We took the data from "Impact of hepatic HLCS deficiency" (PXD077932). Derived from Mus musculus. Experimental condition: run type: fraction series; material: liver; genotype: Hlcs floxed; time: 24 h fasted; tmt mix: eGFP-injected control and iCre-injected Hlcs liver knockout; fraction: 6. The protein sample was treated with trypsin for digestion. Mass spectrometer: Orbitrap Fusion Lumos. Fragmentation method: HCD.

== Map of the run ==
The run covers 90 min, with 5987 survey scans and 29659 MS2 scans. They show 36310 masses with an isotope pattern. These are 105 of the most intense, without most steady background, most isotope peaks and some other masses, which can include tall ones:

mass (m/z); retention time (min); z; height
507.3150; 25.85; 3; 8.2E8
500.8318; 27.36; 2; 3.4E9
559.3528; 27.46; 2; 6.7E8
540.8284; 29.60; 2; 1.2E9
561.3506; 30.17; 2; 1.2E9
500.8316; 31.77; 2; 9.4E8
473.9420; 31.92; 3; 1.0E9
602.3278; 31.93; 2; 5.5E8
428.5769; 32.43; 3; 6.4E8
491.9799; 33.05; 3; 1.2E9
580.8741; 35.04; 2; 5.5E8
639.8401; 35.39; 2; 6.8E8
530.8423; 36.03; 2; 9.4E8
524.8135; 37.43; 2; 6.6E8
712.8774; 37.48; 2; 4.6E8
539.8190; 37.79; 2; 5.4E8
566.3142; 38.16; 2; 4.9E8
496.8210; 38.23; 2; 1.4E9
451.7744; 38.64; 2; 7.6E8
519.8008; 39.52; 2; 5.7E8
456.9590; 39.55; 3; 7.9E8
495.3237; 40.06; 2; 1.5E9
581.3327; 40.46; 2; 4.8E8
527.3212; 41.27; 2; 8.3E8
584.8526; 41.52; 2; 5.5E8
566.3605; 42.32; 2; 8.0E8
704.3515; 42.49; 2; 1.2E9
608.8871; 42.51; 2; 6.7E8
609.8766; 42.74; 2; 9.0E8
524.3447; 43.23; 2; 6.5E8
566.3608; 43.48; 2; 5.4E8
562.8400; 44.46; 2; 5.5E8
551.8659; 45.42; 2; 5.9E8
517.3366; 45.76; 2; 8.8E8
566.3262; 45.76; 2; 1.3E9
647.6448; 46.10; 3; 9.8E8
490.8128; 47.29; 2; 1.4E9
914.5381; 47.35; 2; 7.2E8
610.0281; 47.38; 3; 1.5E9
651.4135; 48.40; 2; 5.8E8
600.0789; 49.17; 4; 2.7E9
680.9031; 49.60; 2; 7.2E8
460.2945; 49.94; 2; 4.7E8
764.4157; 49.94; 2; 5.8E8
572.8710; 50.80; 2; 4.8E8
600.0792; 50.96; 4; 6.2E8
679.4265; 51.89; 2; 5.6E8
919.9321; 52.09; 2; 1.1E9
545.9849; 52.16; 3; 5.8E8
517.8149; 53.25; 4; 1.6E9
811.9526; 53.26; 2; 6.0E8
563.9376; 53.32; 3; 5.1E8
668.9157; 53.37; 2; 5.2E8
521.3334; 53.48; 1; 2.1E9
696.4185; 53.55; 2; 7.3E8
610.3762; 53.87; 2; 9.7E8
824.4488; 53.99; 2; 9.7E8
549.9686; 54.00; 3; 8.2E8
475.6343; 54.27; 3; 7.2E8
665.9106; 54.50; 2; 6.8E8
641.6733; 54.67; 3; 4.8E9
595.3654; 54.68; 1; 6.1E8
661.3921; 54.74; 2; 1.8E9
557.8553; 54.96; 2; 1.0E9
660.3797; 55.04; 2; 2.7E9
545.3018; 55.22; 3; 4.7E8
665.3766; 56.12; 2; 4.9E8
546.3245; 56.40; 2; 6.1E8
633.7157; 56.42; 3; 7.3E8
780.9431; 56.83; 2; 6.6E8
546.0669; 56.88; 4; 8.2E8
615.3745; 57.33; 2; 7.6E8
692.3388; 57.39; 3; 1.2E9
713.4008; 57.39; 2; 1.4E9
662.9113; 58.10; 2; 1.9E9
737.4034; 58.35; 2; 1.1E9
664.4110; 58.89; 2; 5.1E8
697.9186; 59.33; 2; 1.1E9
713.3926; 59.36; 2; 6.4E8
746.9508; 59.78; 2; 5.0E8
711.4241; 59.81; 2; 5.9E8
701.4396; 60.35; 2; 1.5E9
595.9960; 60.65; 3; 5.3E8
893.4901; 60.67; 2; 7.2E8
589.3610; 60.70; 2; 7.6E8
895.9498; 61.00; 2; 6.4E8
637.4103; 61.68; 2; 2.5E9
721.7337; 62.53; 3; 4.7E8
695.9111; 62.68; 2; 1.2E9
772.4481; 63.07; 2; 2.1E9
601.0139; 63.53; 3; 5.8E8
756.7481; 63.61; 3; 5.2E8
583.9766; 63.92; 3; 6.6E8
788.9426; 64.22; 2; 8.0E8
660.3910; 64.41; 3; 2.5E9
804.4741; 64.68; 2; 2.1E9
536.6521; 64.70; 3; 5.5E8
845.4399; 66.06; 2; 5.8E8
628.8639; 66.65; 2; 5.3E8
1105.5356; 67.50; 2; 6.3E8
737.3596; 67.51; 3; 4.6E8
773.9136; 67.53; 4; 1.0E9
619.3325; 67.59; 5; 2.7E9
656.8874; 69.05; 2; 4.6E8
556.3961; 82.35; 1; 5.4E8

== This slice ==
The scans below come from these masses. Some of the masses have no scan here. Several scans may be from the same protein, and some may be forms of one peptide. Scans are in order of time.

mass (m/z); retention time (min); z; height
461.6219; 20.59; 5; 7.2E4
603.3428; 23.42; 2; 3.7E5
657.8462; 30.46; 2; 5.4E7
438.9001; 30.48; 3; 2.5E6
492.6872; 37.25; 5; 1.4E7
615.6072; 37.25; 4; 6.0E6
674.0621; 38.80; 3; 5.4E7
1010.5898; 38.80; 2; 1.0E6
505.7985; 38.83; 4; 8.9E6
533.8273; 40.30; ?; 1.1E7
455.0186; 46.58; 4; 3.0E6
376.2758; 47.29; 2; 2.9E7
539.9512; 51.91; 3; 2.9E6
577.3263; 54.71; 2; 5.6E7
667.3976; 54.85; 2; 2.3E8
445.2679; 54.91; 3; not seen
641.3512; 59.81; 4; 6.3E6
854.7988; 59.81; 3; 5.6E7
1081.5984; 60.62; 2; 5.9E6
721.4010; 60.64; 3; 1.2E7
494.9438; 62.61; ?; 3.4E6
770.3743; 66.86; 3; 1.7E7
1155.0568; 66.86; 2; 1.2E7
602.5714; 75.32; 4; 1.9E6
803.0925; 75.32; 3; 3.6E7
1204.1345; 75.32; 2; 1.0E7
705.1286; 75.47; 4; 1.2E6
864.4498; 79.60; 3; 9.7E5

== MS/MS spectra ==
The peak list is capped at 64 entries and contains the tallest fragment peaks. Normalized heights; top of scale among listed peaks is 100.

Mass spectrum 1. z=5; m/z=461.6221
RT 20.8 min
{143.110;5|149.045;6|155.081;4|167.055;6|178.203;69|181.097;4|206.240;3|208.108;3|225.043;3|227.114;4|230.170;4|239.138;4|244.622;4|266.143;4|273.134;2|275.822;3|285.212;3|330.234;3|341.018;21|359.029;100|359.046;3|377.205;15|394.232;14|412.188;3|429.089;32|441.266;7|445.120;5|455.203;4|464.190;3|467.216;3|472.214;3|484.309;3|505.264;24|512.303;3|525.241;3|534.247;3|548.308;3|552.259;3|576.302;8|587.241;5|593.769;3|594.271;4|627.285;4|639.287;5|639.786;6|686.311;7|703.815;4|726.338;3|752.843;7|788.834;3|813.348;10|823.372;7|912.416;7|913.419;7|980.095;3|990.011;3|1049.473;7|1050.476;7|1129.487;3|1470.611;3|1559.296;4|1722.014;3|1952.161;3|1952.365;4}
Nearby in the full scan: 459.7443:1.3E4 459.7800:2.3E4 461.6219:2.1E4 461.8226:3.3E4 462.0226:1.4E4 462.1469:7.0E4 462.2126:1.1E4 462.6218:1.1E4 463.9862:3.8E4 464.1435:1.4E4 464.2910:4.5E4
Possible peptides:
#1 [+229.1629]-M[+15.9949]QAQPPGYHHVADREDHA, 99%
Source protein: Lysosomal acid phosphatase (Acp2, P24638)
Peak annotations:
227.114: y2
230.170: whole tag
377.205: b1
441.266: b2-CH4SO
505.264: b2
512.303: b3-CH4SO
525.241: y9^2+
534.247: y14^3+
548.308: a3
576.302: b3
593.769: y10^2+
594.271: y10^2+ iso1
627.285: y5
703.815: y12^2+
813.348: y7
912.416: y8
913.419: y8 iso1
1049.473: y9
1050.476: y9 iso1

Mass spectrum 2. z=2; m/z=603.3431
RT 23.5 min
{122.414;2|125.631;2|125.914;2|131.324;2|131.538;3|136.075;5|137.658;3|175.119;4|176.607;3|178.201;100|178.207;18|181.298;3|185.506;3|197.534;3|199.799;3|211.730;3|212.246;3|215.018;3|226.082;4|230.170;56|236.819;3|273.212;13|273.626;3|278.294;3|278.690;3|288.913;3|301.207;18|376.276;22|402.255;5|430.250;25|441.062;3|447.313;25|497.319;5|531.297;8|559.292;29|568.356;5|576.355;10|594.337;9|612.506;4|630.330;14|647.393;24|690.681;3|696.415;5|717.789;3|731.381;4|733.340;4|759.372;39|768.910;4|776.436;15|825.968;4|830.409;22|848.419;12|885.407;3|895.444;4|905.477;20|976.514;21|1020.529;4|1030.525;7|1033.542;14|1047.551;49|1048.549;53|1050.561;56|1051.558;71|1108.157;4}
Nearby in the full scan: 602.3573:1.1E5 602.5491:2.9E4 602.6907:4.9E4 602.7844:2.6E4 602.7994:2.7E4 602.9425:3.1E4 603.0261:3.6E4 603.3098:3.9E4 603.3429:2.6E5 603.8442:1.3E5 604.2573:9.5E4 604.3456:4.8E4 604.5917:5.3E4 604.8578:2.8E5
Possible peptides:
#1 [+229.1629]-AEEAEAK[+229.1629], 99%
Source protein: Ubiquitin-associated protein 1 (Ubap1, Q8BH48)
Peak annotations:
230.170: whole tag
273.212: a1
301.207: b1
376.276: y1
402.255: a2
430.250: b2
447.313: y2
531.297: a3
559.292: b3
576.355: y3
594.337: parent-H2O^2+
630.330: b4
647.393: y4
731.381: a5
759.372: b5
776.436: y5
830.409: b6
905.477: y6

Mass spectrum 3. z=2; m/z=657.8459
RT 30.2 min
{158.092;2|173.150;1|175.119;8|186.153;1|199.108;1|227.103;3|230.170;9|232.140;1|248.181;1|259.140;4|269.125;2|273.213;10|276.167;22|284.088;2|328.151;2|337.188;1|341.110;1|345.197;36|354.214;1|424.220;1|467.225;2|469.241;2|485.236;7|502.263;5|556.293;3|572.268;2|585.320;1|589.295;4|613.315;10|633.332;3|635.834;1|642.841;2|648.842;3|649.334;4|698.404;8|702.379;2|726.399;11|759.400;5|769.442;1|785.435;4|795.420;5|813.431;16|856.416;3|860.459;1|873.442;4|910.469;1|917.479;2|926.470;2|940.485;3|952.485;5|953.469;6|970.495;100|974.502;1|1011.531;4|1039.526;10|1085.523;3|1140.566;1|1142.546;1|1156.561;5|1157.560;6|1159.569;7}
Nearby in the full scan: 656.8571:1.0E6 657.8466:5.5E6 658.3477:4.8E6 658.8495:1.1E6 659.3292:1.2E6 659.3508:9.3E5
Possible peptides:
#1 [+229.1629]-DPNGLSPETR, 99%
Source protein: Retinol-binding protein 4 (Rbp4, Q00724)
Peak annotations:
158.092: y1-NH3
175.119: y1
199.108: int. PE-CO
227.103: int. PE
230.170: whole tag
259.140: y2-NH3
269.125: int. PNG
276.167: y2
328.151: int. PET
345.197: b1
469.241: int. PNGLS
485.236: y4-NH3
502.263: y4
556.293: b3
572.268: y5-NH3
585.320: a4
589.295: y5
613.315: b4
648.842: parent-H2O^2+
649.334: parent-NH3^2+
698.404: a5
702.379: y6
726.399: b5
759.400: y7
785.435: a6
795.420: b6-H2O
813.431: b6
856.416: y8-NH3
873.442: y8
952.485: y9-H2O
953.469: y9-NH3
970.495: y9
1011.531: a8
1039.526: b8
1140.566: b9

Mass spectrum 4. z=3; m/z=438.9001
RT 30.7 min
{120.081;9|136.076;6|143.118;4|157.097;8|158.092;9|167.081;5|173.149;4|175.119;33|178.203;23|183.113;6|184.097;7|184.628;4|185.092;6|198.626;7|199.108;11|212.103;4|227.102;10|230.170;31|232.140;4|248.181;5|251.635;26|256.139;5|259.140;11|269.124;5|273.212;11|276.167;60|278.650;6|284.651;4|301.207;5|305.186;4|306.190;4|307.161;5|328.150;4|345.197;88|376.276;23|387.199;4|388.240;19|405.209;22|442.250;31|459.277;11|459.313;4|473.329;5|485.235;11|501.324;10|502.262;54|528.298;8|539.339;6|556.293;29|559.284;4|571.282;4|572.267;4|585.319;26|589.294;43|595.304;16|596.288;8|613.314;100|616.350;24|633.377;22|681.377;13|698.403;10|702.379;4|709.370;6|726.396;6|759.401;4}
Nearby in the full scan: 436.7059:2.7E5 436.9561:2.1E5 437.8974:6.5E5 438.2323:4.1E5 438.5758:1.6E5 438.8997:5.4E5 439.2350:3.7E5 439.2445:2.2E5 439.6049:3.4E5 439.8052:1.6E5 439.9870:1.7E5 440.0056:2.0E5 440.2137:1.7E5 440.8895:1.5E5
Same neutral mass as scan 3, in a different charge state and at about the same time. The peaks in common include that scan's b4, b5, y1, y2, y4, y5, y6 and y7.
Possible peptides:
#1 [+229.1629]-DPNGLSPETR, 99%
Source protein: Retinol-binding protein 4 (Rbp4, Q00724)
Peak annotations:
157.097: int. SP-CO
158.092: y1-NH3
167.081: int. SP-H2O
175.119: y1
185.092: int. SP
199.108: int. PE-CO
212.103: int. PN
227.102: int. PE
230.170: whole tag
251.635: y4^2+
259.140: y2-NH3
269.124: int. PNG
276.167: y2
328.150: int. PET
345.197: b1
387.199: y3-H2O
405.209: y3
442.250: b2
485.235: y4-NH3
502.262: y4
528.298: a3
556.293: b3
571.282: y5-H2O
572.267: y5-NH3
585.319: a4
589.294: y5
595.304: b4-H2O
596.288: b4-NH3
613.314: b4
698.403: a5
702.379: y6
709.370: b5-NH3
726.396: b5
759.401: y7

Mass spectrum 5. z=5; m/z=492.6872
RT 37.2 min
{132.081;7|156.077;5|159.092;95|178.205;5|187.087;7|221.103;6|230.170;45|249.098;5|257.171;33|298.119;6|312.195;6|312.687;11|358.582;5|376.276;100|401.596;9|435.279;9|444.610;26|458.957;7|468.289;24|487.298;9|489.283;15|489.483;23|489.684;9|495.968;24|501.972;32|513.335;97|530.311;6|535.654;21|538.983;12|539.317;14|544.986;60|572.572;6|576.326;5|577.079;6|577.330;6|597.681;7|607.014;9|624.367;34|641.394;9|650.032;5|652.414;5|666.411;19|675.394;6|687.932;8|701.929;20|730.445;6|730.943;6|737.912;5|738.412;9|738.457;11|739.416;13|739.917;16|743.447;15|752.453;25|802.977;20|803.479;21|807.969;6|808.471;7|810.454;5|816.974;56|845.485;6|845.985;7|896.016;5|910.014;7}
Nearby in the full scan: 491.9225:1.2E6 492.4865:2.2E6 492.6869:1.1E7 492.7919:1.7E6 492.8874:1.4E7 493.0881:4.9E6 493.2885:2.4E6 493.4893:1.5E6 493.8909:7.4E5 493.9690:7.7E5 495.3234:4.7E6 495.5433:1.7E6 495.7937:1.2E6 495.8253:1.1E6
Possible peptides:
#1 [+229.1629]-K[+229.1629]K[+229.1629]EEEATEWQHK[+229.1629], 99%
Source protein: Radixin (Rdx, P26043)
Peak annotations:
159.092: Imm-W
230.170: whole tag
257.171: y2^2+
312.687: y3-NH3^2+
358.582: b3^3+
376.276: y1
401.596: b4^3+
444.610: b5^3+
468.289: b6^3+
489.283: parent-NH3^5+
489.483: parent-NH3^5+ iso1
489.684: parent-NH3^5+ iso2
501.972: b7^3+
513.335: y2
544.986: b8^3+
607.014: b9^3+
624.367: y3-NH3
641.394: y3
666.411: b5^2+
701.929: b6^2+
743.447: b7-H2O^2+
752.453: b7^2+
807.969: b8-H2O^2+
808.471: b8-H2O^2+ iso1
810.454: y4-NH3
816.974: b8^2+
910.014: b9^2+

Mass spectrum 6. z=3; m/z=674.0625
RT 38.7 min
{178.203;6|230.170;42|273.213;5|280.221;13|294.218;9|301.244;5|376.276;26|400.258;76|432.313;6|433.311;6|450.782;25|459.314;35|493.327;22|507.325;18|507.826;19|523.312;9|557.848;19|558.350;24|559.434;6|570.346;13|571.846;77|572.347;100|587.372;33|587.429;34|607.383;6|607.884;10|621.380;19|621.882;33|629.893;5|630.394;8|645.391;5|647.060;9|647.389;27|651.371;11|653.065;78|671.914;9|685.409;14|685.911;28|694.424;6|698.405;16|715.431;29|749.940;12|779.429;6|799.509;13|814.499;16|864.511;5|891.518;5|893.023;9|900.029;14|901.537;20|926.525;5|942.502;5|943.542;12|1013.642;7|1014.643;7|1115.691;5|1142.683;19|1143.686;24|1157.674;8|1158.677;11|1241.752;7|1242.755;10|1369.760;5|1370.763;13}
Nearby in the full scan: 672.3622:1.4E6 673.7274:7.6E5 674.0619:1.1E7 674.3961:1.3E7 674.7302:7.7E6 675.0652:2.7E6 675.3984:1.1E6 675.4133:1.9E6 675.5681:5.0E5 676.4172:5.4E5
Possible peptides:
#1 [+229.1629]-K[+229.1629]PDTIEVQQM[+15.9949]K[+229.1629], 99%
Source protein: Radixin (Rdx, P26043) (or a close relative)
Peak annotations:
230.170: whole tag
294.218: b1^2+
376.276: y1
400.258: b3^2+
450.782: b4^2+
459.314: y2-CH4SO
507.325: b5^2+
507.826: b5^2+ iso1
523.312: y2
559.434: a1
571.846: b6^2+
572.347: b6^2+ iso1
587.372: y3-CH4SO
587.429: b1
621.380: b7^2+
651.371: y3
685.409: b8^2+
715.431: y4-CH4SO
779.429: y4
799.509: b3
814.499: y5-CH4SO
943.542: y6-CH4SO
1013.642: b5
1014.643: b5 iso1
1142.683: b6
1143.686: b6 iso1
1157.674: y8-CH4SO
1158.677: y8-CH4SO iso1
1241.752: b7
1242.755: b7 iso1
1369.760: y10-CH4SO

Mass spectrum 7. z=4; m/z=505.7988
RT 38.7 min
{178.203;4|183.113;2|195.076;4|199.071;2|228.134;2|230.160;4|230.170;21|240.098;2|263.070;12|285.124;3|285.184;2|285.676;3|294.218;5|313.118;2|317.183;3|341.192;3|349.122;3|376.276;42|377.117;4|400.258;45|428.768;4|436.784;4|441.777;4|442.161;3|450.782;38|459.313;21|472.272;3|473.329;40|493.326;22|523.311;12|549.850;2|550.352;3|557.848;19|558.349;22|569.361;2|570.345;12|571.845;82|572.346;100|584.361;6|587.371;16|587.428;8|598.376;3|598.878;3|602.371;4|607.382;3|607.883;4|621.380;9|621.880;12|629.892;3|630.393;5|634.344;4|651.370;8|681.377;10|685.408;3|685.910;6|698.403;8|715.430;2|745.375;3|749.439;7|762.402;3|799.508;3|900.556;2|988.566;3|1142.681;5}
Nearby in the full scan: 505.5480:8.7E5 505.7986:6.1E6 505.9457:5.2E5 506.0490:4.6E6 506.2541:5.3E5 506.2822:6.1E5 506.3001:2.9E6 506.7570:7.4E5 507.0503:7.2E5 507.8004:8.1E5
The same neutral mass as scan 6, at another charge and at about the same time. Shared peaks include that scan's b4^2+, b6, b6^2+, b7^2+, b8^2+, y1, y2 and y3.
Possible peptides:
#1 [+229.1629]-K[+229.1629]PDTIEVQQM[+15.9949]K[+229.1629], 99%
Source protein: Radixin (Rdx, P26043) (or a close relative)
Peak annotations:
230.170: whole tag
294.218: b1^2+
376.276: y1
400.258: b3^2+
441.777: b4-H2O^2+
450.782: b4^2+
459.313: y2-CH4SO
523.311: y2
571.845: b6^2+
572.346: b6^2+ iso1
587.371: y3-CH4SO
587.428: b1
621.380: b7^2+
621.880: b7^2+ iso1
634.344: y3-NH3
651.370: y3
685.408: b8^2+
715.430: y4-CH4SO
749.439: b9^2+
762.402: y4-NH3
799.508: b3
900.556: b4
1142.681: b6

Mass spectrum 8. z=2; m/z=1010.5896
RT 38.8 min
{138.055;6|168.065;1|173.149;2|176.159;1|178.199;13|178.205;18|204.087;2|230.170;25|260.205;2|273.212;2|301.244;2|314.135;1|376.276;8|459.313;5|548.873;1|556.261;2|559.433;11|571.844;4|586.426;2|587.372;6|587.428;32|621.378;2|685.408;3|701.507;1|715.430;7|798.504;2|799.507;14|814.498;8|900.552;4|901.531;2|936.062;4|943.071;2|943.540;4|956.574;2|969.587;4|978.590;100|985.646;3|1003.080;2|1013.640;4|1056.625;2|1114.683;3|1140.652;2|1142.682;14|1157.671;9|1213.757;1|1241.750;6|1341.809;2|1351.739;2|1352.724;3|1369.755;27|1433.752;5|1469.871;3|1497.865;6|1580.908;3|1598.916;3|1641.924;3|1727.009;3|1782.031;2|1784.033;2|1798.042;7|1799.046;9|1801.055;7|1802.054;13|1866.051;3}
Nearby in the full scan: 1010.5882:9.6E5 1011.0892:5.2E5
Same neutral mass as scan 6, at another charge and at about the same time. Shared peaks include that scan's b3, b5, b6, b6^2+, b7, b7^2+, b8^2+ and y1.
Possible peptides:
#1 [+229.1629]-K[+229.1629]PDTIEVQQM[+15.9949]K[+229.1629], 99%
Source protein: Radixin (Rdx, P26043) (or a close relative)
Peak annotations:
230.170: whole tag
314.135: int. PDT
376.276: y1
459.313: y2-CH4SO
556.261: int. PDTIE
559.433: a1
571.844: b6^2+
587.372: y3-CH4SO
587.428: b1
621.378: b7^2+
685.408: b8^2+
715.430: y4-CH4SO
799.507: b3
814.498: y5-CH4SO
900.552: b4
943.540: y6-CH4SO
978.590: parent-CH4SO^2+
985.646: a5
1013.640: b5
1056.625: y7-CH4SO
1114.683: a6
1142.682: b6
1157.671: y8-CH4SO
1213.757: a7
1241.750: b7
1369.755: y10-CH4SO
1433.752: y10
1469.871: a9
1497.865: b9
1580.908: b10-CH4SO

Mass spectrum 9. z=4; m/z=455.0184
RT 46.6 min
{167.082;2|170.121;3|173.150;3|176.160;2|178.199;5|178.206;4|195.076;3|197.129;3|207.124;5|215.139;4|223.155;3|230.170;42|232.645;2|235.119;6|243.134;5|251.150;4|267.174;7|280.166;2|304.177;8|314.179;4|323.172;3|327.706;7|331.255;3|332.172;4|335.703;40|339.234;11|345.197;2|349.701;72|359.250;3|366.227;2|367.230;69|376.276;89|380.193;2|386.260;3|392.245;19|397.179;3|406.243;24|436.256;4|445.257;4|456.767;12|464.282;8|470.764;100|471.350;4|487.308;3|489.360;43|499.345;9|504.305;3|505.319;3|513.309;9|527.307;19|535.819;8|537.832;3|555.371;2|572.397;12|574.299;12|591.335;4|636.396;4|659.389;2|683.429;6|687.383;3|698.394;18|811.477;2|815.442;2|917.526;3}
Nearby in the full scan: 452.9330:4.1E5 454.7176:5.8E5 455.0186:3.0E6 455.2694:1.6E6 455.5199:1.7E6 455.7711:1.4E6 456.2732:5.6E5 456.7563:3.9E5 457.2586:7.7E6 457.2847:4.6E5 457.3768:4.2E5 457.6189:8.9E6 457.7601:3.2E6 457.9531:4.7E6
Possible peptides:
#1 [+229.1629]-HPPHIEIQM[+15.9949]LK[+229.1629], 99%
Source protein: Beta-2-microglobulin (B2m, P01887)
Peak annotations:
207.124: int. PH-CO
215.139: int. IE-CO
223.155: int. HI-CO
230.170: whole tag
232.645: b2^2+
235.119: int. PH
243.134: int. IE
251.150: int. HI
314.179: b6^3+
332.172: int. PPH
339.234: a1
349.701: b4^2+
359.250: y1-NH3
367.230: b1
376.276: y1
380.193: int. HIE
406.243: b5^2+
445.257: int. PPHI
464.282: b2
470.764: b6^2+
471.350: y2-H2O
489.360: y2
527.307: b7^2+
572.397: y3-CH4SO
574.299: int. PPHIE
591.335: b8^2+
636.396: y3
687.383: int. PPHIEI
698.394: b4
811.477: b5

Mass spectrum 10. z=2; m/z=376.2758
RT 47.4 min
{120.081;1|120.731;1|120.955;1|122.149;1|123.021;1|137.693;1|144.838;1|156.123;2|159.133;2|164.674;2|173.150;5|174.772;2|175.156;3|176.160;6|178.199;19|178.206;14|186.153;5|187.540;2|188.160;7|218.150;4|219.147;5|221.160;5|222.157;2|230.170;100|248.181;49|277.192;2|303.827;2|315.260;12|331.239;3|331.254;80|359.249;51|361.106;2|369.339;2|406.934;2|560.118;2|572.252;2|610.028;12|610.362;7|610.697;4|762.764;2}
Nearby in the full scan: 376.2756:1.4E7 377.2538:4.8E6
Possible peptides: unidentified

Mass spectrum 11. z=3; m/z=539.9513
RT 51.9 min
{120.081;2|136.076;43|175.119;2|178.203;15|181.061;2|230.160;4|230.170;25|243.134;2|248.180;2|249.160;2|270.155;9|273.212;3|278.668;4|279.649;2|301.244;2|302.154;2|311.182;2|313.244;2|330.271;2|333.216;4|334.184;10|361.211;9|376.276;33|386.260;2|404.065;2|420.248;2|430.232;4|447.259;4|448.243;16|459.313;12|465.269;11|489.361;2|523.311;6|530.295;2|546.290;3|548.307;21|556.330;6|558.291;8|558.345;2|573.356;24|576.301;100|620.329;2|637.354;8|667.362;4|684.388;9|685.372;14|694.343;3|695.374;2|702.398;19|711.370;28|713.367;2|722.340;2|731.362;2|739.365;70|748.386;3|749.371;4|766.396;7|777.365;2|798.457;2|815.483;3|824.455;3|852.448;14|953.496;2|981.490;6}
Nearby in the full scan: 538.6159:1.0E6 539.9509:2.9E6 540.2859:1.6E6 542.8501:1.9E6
Possible peptides:
#1 [+229.1629]-MSQYLENM[+15.9949]K[+229.1629], 99%
Source protein: NADH-cytochrome b5 reductase 3 (Cyb5r3, Q9DCN2)
Peak annotations:
136.076: Imm-Y
230.170: whole tag
243.134: int. LE
333.216: a1
361.211: b1
376.276: y1
420.248: a2
430.232: b2-H2O
448.243: b2
459.313: y2-CH4SO
523.311: y2
548.307: a3
558.291: b3-H2O
573.356: y3-CH4SO
576.301: b3
620.329: y3-NH3
637.354: y3
702.398: y4-CH4SO
711.370: a4
722.340: b4-NH3
739.365: b4
748.386: y4-H2O
749.371: y4-NH3
766.396: y4
815.483: y5-CH4SO
824.455: a5
852.448: b5
953.496: a6
981.490: b6

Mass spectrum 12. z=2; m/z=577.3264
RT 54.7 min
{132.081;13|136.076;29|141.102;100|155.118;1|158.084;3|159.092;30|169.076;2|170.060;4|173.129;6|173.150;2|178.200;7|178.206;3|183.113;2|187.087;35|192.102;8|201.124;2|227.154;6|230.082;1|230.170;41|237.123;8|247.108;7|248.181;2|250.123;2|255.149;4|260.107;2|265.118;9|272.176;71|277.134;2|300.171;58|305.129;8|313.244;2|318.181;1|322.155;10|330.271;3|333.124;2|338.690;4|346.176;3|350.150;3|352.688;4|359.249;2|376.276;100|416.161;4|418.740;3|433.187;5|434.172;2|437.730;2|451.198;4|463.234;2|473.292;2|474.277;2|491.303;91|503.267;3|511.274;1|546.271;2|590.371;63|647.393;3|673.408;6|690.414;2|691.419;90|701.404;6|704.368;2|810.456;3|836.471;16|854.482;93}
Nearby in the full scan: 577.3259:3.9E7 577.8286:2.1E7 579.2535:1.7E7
Possible peptides:
#1 LWYTVDK[+229.1629], 98%
Source protein: NADH-cytochrome b5 reductase 3 (Cyb5r3, Q9DCN2)
Peak annotations:
136.076: Imm-Y
159.092: Imm-W
173.129: int. TV-CO
183.113: int. TV-H2O
201.124: int. TV
230.170: whole tag
237.123: int. YT-CO
247.108: int. YT-H2O
265.118: int. YT
272.176: a2
300.171: b2
322.155: int. WY-CO
350.150: int. WY
359.249: y1-NH3
376.276: y1
418.740: y5-H2O^2+
433.187: int. WYT-H2O
451.198: int. WYT
463.234: b3
473.292: y2-H2O
474.277: y2-NH3
491.303: y2
546.271: b4-H2O
590.371: y3
673.408: y4-H2O
691.419: y4
836.471: y5-H2O
854.482: y5

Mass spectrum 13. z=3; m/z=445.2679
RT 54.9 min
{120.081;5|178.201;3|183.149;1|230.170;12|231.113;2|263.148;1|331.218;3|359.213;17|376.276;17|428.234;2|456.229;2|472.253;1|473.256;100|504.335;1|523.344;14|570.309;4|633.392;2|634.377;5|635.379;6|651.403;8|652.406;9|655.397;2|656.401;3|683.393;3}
Possible peptides:
#1 [+229.1629]-ENPLQFK[+229.1629], 99%
Source protein: Radixin (Rdx, P26043)
Peak annotations:
120.081: Imm-F
230.170: whole tag
331.218: a1
359.213: b1
376.276: y1
456.229: b2-NH3
473.256: b2
523.344: y2
570.309: b3
633.392: y3-H2O
634.377: y3-NH3
651.403: y3
655.397: a4
683.393: b4

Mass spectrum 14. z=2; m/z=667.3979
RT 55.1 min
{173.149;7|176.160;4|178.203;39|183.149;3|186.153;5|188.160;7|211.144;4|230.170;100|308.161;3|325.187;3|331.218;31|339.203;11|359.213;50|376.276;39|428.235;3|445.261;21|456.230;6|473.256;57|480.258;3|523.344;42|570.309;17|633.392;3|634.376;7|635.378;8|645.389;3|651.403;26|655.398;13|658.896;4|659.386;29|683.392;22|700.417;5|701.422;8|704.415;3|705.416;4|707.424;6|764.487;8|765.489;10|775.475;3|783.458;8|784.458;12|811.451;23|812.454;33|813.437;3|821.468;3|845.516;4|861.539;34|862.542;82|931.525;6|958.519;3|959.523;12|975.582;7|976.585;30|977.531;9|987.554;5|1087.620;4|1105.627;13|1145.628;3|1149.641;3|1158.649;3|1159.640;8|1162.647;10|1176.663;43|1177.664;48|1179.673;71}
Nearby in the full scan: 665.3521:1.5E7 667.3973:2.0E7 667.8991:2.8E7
Same neutral mass as scan 13, in a different charge state and at about the same time. Recurring here: that scan's b1, b2, b3, b4, y1, y2 and y3.
Possible peptides:
#1 [+229.1629]-ENPLQFK[+229.1629], 99%
Source protein: Radixin (Rdx, P26043)
Peak annotations:
230.170: whole tag
325.187: int. NPL
331.218: a1
339.203: int. PLQ
359.213: b1
376.276: y1
445.261: a2
456.230: b2-NH3
473.256: b2
523.344: y2
570.309: b3
633.392: y3-H2O
634.376: y3-NH3
651.403: y3
655.398: a4
683.392: b4
764.487: y4
783.458: a5
811.451: b5
861.539: y5
958.519: b6
975.582: y6

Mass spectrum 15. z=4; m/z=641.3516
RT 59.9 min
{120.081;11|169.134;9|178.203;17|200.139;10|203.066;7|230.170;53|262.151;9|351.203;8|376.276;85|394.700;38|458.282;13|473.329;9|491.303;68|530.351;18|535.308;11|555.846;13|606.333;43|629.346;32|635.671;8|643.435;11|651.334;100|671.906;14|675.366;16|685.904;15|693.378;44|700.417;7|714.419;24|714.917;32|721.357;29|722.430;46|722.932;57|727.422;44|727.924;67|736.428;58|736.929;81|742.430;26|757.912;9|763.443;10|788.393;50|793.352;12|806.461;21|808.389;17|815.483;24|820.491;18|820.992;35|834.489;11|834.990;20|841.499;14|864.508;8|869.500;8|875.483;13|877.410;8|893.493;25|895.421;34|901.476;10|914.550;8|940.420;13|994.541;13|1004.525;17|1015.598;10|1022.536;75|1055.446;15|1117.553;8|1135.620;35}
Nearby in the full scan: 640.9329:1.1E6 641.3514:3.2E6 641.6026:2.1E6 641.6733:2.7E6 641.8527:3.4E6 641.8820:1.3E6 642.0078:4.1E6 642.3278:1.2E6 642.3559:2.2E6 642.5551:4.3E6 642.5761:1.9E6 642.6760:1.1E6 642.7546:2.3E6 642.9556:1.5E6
Possible peptides:
#1 [+229.1629]-IDGNLVIRPYTPVSSDDDK[+229.1629], 99%
Source protein: NADH-cytochrome b5 reductase 3 (Cyb5r3, Q9DCN2)
Peak annotations:
230.170: whole tag
376.276: y1
458.282: b2
491.303: y2
555.846: b8^2+
606.333: y3
629.346: b4
685.904: b10^2+
721.357: y4
727.422: b11-H2O^2+
727.924: b11-H2O^2+ iso1
736.428: b11^2+
736.929: b11^2+ iso1
742.430: b5
808.389: y5
834.489: b13^2+
834.990: b13^2+ iso1
841.499: b6
877.410: y6-H2O
895.421: y6
Probably co-isolated: [+229.1629]-GTFASLSELHC[+57.0215]DK[+229.1629], 3+, precursor 641.67. Ions: b3 535.308, y3 651.334, b5 693.378, y4 788.393, b6 806.461, b7 893.493, y5 901.476, b8 1022.536, y7 1117.553, b9 1135.620

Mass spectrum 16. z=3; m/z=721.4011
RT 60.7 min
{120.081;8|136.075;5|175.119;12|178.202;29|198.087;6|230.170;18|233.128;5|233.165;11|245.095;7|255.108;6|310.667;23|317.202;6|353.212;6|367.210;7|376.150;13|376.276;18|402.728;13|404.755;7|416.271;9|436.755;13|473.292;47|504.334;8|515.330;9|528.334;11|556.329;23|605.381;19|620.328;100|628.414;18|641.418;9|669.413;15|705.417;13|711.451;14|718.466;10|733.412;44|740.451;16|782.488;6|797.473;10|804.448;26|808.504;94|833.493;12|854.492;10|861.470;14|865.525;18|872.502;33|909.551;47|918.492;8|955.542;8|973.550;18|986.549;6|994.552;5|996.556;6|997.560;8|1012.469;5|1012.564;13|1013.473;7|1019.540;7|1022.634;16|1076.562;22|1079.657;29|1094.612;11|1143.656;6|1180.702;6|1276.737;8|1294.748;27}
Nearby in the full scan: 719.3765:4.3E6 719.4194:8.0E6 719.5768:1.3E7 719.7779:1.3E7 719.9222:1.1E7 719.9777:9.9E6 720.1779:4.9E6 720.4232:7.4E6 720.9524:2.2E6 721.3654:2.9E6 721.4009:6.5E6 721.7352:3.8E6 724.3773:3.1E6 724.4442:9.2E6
Possible peptides:
#1 [+229.1629]-SVGM[+15.9949]IAGGTGITPM[+15.9949]LQVIR, 99%
Source protein: NADH-cytochrome b5 reductase 3 (Cyb5r3, Q9DCN2)
Peak annotations:
175.119: y1
230.170: whole tag
317.202: b1
404.755: y7-CH4SO^2+
416.271: b2
436.755: y7^2+
473.292: b3
515.330: y4
556.329: b4-CH4SO
620.328: b4
628.414: y5
669.413: b5-CH4SO
705.417: a5
711.451: y6-CH4SO
733.412: b5
740.451: b6-CH4SO
797.473: b7-CH4SO
804.448: b6
808.504: y7-CH4SO
854.492: b8-CH4SO
861.470: b7
872.502: y7
909.551: y8-CH4SO
918.492: b8
955.542: y8-H2O
973.550: y8
1012.564: b10-CH4SO
1019.540: b9
1022.634: y9-CH4SO
1076.562: b10
1079.657: y10-CH4SO
1143.656: y10
1180.702: y11-CH4SO
1294.748: y13-CH4SO

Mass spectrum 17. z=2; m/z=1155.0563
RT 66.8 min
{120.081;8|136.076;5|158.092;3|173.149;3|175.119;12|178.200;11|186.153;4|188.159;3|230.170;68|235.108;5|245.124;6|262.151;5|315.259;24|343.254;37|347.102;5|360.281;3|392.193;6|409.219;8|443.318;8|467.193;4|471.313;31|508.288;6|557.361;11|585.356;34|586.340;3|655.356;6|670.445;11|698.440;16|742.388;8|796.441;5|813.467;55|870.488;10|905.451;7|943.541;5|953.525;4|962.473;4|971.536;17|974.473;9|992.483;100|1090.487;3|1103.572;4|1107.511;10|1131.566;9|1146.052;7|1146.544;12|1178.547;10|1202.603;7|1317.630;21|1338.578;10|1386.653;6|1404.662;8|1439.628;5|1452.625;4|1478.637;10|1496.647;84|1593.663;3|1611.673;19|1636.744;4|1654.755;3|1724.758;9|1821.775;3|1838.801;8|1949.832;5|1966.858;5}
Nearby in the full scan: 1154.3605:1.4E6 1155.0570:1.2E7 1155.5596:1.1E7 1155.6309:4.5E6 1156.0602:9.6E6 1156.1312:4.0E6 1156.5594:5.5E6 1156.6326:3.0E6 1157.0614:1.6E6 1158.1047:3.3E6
Possible peptides:
#1 [+229.1629]-LQNLDGTC[+57.0215]ADSYSFVFSR, 99%
Source protein: Retinol-binding protein 4 (Rbp4, Q00724)
Peak annotations:
120.081: Imm-F
136.076: Imm-Y
158.092: y1-NH3
175.119: y1
230.170: whole tag
235.108: int. SF
245.124: y2-NH3
262.151: y2
315.259: a1
343.254: b1
347.102: int. C[+57.0215]AD
392.193: y3-NH3
409.219: y3
443.318: a2
471.313: b2
508.288: y4
557.361: a3
585.356: b3
655.356: y5
670.445: a4
698.440: b4
742.388: y6
796.441: b5-NH3
813.467: b5
870.488: b6
905.451: y7
943.541: a7
953.525: b7-H2O
971.536: b7
974.473: y8-H2O
992.483: y8
1090.487: y9-NH3
1103.572: a8
1107.511: y9
1131.566: b8
1146.052: parent-H2O^2+
1146.544: parent-NH3^2+
1178.547: y10
1202.603: b9
1317.630: b10
1338.578: y11
1386.653: b11-H2O
1404.662: b11
1439.628: y12
1478.637: y13-H2O
1496.647: y13
1593.663: y14-H2O
1611.673: y14
1636.744: b13-H2O
1654.755: b13
1724.758: y15
1821.775: y16-NH3
1838.801: y16
1949.832: y17-NH3
1966.858: y17

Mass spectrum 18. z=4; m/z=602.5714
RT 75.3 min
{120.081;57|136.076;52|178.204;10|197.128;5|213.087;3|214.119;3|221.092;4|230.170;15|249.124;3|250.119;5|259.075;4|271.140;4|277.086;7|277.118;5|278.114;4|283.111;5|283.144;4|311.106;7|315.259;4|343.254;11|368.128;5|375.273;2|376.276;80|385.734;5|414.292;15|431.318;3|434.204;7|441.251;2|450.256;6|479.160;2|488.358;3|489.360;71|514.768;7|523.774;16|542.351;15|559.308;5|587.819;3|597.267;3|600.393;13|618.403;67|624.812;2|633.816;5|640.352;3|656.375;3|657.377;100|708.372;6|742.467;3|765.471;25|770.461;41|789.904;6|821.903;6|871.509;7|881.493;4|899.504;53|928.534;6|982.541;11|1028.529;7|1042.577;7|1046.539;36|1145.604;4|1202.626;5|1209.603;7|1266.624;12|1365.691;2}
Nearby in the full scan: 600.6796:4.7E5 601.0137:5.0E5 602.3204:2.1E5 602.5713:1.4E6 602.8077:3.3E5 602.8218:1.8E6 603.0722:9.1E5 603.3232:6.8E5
Possible peptides:
#1 [+229.1629]-IAQDLEM[+15.9949]YGVNYFEIK[+229.1629], 99%
Source protein: Radixin (Rdx, P26043)
Peak annotations:
120.081: Imm-F
136.076: Imm-Y
214.119: int. VN
221.092: int. YG
230.170: whole tag
249.124: int. FE-CO
250.119: int. NY-CO
259.075: int. EM[+15.9949]-H2O
271.140: int. GVN
277.086: int. EM[+15.9949]
277.118: int. FE
278.114: int. NY
283.111: int. M[+15.9949]Y-CO
311.106: int. M[+15.9949]Y
315.259: a1
343.254: b1
368.128: int. M[+15.9949]YG
376.276: y1
414.292: b2
434.204: int. YGVN
489.360: y2
542.351: b3
600.393: y3-H2O
618.403: y3
640.352: b4-NH3
657.377: b4
742.467: a5
765.471: y4
770.461: b5
871.509: a6
881.493: b6-H2O
899.504: b6
928.534: y5
982.541: b7-CH4SO
1028.529: b7-H2O
1042.577: y6
1046.539: b7
1145.604: b8-CH4SO
1202.626: b9-CH4SO
1209.603: b8
1266.624: b9
1365.691: b10

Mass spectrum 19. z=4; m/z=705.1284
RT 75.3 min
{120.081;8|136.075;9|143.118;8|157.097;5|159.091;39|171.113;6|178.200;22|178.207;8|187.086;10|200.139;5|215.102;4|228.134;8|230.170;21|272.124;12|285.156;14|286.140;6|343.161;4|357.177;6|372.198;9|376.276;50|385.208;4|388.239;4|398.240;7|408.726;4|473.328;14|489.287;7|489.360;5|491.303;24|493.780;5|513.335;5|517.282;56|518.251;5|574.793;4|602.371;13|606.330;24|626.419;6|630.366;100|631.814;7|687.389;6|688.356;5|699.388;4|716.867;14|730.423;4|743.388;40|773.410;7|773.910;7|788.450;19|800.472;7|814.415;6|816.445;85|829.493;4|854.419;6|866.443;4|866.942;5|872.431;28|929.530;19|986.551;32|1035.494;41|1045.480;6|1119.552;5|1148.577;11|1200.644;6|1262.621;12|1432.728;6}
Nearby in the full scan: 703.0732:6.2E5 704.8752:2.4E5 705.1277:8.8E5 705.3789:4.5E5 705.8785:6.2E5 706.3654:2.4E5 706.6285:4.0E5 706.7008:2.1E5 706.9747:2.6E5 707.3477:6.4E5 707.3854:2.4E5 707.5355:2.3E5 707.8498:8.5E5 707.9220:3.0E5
Possible peptides:
#1 [+229.1629]-GTELWLGVDALGLNIYEHDDK[+229.1629] as its M+1 isotope, 99%
Source protein: Radixin (Rdx, P26043)
Peak annotations:
136.075: Imm-Y
143.118: int. LG-CO
157.097: int. GV
159.091: Imm-W
171.113: int. LG
200.139: int. LN-CO
215.102: int. VD
228.134: int. LN
230.170: whole tag
272.124: int. GVD
285.156: int. GLN
286.140: int. VDA
343.161: int. GVDA
357.177: int. DALG
372.198: y4^2+
376.276: y1
385.208: int. LGVD
388.239: b2
398.240: int. LGLN
489.287: a3
491.303: y2
517.282: b3
518.251: y6^2+
574.793: y7^2+
602.371: a4
606.330: y3
630.366: b4
631.814: y8^2+
688.356: y9^2+
716.867: y10^2+
743.388: y4
773.410: y11^2+
773.910: y11^2+ iso1
788.450: a5
816.445: b5
854.419: y5-H2O
866.443: y13^2+
866.942: y13^2+ iso1
872.431: y5
929.530: b6
986.551: b7
1035.494: y6
1148.577: y7
1200.644: b9
1262.621: y8
1432.728: y10

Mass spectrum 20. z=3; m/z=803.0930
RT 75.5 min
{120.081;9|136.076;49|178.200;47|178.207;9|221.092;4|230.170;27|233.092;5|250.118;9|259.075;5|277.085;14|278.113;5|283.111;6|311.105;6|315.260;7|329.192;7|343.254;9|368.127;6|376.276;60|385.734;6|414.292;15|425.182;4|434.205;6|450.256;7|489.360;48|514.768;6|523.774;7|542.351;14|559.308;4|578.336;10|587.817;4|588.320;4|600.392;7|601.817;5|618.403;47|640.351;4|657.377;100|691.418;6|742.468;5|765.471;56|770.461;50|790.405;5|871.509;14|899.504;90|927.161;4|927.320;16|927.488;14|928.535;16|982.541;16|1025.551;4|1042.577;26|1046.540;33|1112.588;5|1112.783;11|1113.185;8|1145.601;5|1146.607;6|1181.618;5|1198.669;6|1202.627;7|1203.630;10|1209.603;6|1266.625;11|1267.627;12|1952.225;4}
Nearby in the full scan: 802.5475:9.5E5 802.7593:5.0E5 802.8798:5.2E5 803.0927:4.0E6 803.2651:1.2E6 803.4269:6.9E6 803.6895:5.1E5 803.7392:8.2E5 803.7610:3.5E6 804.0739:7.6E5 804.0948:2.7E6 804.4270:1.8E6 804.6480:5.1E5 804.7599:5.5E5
Same neutral mass as scan 18, at another charge and at about the same time. Recurring here: that scan's b8, b9, y1, y2, y3, y4, y5 and y6.
Possible peptides:
#1 [+229.1629]-IAQDLEM[+15.9949]YGVNYFEIK[+229.1629], 99%
Source protein: Radixin (Rdx, P26043)
Peak annotations:
120.081: Imm-F
136.076: Imm-Y
221.092: int. YG
230.170: whole tag
250.118: int. NY-CO
259.075: int. EM[+15.9949]-H2O
277.085: int. EM[+15.9949]
278.113: int. NY
283.111: int. M[+15.9949]Y-CO
311.105: int. M[+15.9949]Y
315.260: a1
343.254: b1
368.127: int. M[+15.9949]YG
376.276: y1
414.292: b2
425.182: int. NYF
434.205: int. YGVN
489.360: y2
542.351: b3
600.392: y3-H2O
618.403: y3
640.351: b4-NH3
657.377: b4
742.468: a5
765.471: y4
770.461: b5
871.509: a6
899.504: b6
928.535: y5
982.541: b7-CH4SO
1025.551: y6-NH3
1042.577: y6
1046.540: b7
1145.601: b8-CH4SO
1146.607: b8-CH4SO iso1
1198.669: y8
1202.627: b9-CH4SO
1203.630: b9-CH4SO iso1
1209.603: b8
1266.625: b9
1267.627: b9 iso1

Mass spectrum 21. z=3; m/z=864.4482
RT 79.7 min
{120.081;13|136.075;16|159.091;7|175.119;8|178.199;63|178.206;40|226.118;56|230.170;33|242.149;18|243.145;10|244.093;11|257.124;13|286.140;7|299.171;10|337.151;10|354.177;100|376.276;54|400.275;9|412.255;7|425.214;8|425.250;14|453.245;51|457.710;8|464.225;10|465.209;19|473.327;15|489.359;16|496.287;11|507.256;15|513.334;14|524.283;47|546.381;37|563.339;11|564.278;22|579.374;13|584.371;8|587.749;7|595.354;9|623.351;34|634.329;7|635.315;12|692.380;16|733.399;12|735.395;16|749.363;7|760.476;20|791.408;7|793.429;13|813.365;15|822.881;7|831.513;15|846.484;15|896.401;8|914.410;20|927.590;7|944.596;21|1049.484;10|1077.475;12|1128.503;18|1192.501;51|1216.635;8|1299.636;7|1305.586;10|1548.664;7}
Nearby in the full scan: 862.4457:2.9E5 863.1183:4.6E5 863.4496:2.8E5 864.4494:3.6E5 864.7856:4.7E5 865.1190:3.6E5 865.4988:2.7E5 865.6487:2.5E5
Possible peptides:
#1 [+229.1629]-FSM[+15.9949]SDTYDLQDVLADVGIK[+229.1629], 99%
Source protein: Corticosteroid-binding globulin (Serpina6, Q06770)
Peak annotations:
120.081: Imm-F
136.075: Imm-Y
230.170: whole tag
286.140: int. ADV
376.276: y1
489.359: y2
513.334: y8-H2O^2+
546.381: y3
749.363: b5-CH4SO
760.476: y5
813.365: b5
831.513: y6
896.401: b6-H2O
914.410: b6
944.596: y7
1049.484: a7
1077.475: b7
1128.503: b8-CH4SO
1192.501: b8
1305.586: b9
1548.664: b11

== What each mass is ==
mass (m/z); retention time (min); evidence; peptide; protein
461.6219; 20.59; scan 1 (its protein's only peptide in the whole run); [+229.1629]-M[+15.9949]QAQPPGYHHVADREDHA; Acp2 (rests on one peptide)
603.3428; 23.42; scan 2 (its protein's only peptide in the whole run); [+229.1629]-AEEAEAK[+229.1629]; Ubap1 (rests on one peptide)
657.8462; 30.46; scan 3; [+229.1629]-DPNGLSPETR; Rbp4
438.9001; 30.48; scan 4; [+229.1629]-DPNGLSPETR; Rbp4
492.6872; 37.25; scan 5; [+229.1629]-K[+229.1629]K[+229.1629]EEEATEWQHK[+229.1629]; Rdx
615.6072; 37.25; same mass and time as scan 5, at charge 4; [+229.1629]-K[+229.1629]K[+229.1629]EEEATEWQHK[+229.1629]; Rdx
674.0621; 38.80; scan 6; [+229.1629]-K[+229.1629]PDTIEVQQM[+15.9949]K[+229.1629]; Rdx (or a close relative)
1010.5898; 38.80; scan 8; [+229.1629]-K[+229.1629]PDTIEVQQM[+15.9949]K[+229.1629]; Rdx (or a close relative)
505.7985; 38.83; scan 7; [+229.1629]-K[+229.1629]PDTIEVQQM[+15.9949]K[+229.1629]; Rdx (or a close relative)
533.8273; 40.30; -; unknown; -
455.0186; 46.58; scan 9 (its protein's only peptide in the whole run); [+229.1629]-HPPHIEIQM[+15.9949]LK[+229.1629]; B2m (rests on one peptide)
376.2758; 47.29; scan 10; unknown; -
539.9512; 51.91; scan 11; [+229.1629]-MSQYLENM[+15.9949]K[+229.1629]; Cyb5r3
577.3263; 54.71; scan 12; LWYTVDK[+229.1629]; Cyb5r3
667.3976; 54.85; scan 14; [+229.1629]-ENPLQFK[+229.1629]; Rdx
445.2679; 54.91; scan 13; [+229.1629]-ENPLQFK[+229.1629]; Rdx
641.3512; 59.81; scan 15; [+229.1629]-IDGNLVIRPYTPVSSDDDK[+229.1629]; Cyb5r3
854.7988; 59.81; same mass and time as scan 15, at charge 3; [+229.1629]-IDGNLVIRPYTPVSSDDDK[+229.1629]; Cyb5r3
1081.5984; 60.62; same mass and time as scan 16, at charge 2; [+229.1629]-SVGM[+15.9949]IAGGTGITPM[+15.9949]LQVIR; Cyb5r3
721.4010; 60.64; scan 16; [+229.1629]-SVGM[+15.9949]IAGGTGITPM[+15.9949]LQVIR; Cyb5r3
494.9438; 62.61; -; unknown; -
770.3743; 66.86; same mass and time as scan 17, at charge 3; [+229.1629]-LQNLDGTC[+57.0215]ADSYSFVFSR; Rbp4
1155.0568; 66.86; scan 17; [+229.1629]-LQNLDGTC[+57.0215]ADSYSFVFSR; Rbp4
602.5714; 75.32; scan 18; [+229.1629]-IAQDLEM[+15.9949]YGVNYFEIK[+229.1629]; Rdx
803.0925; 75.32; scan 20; [+229.1629]-IAQDLEM[+15.9949]YGVNYFEIK[+229.1629]; Rdx
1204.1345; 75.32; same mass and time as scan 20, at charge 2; [+229.1629]-IAQDLEM[+15.9949]YGVNYFEIK[+229.1629]; Rdx
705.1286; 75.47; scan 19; [+229.1629]-GTELWLGVDALGLNIYEHDDK[+229.1629] as its M+1 isotope; Rdx
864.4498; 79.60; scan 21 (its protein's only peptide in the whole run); [+229.1629]-FSM[+15.9949]SDTYDLQDVLADVGIK[+229.1629]; Serpina6 (rests on one peptide)

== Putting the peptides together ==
- Scans 3, 4 and 17: 2 peptides of Retinol-binding protein 4 (Rbp4, Q00724). These scans cover residues 140-167 of its 201 residues.
- Scans 5, 6, 7, 8, 13, 14, 18, 19 and 20: 5 peptides of Radixin (Rdx, P26043). These scans cover residues 73-79, 194-209, 213-233, 296-306 and 437-448 of its 583 residues. 1 of the peptides could also come from a close relative.
- Scans 11, 12, 15 and 16: 4 peptides of NADH-cytochrome b5 reductase 3 (Cyb5r3, Q9DCN2). These scans cover residues 85-103, 127-135, 174-192 and 235-241 of its 301 residues.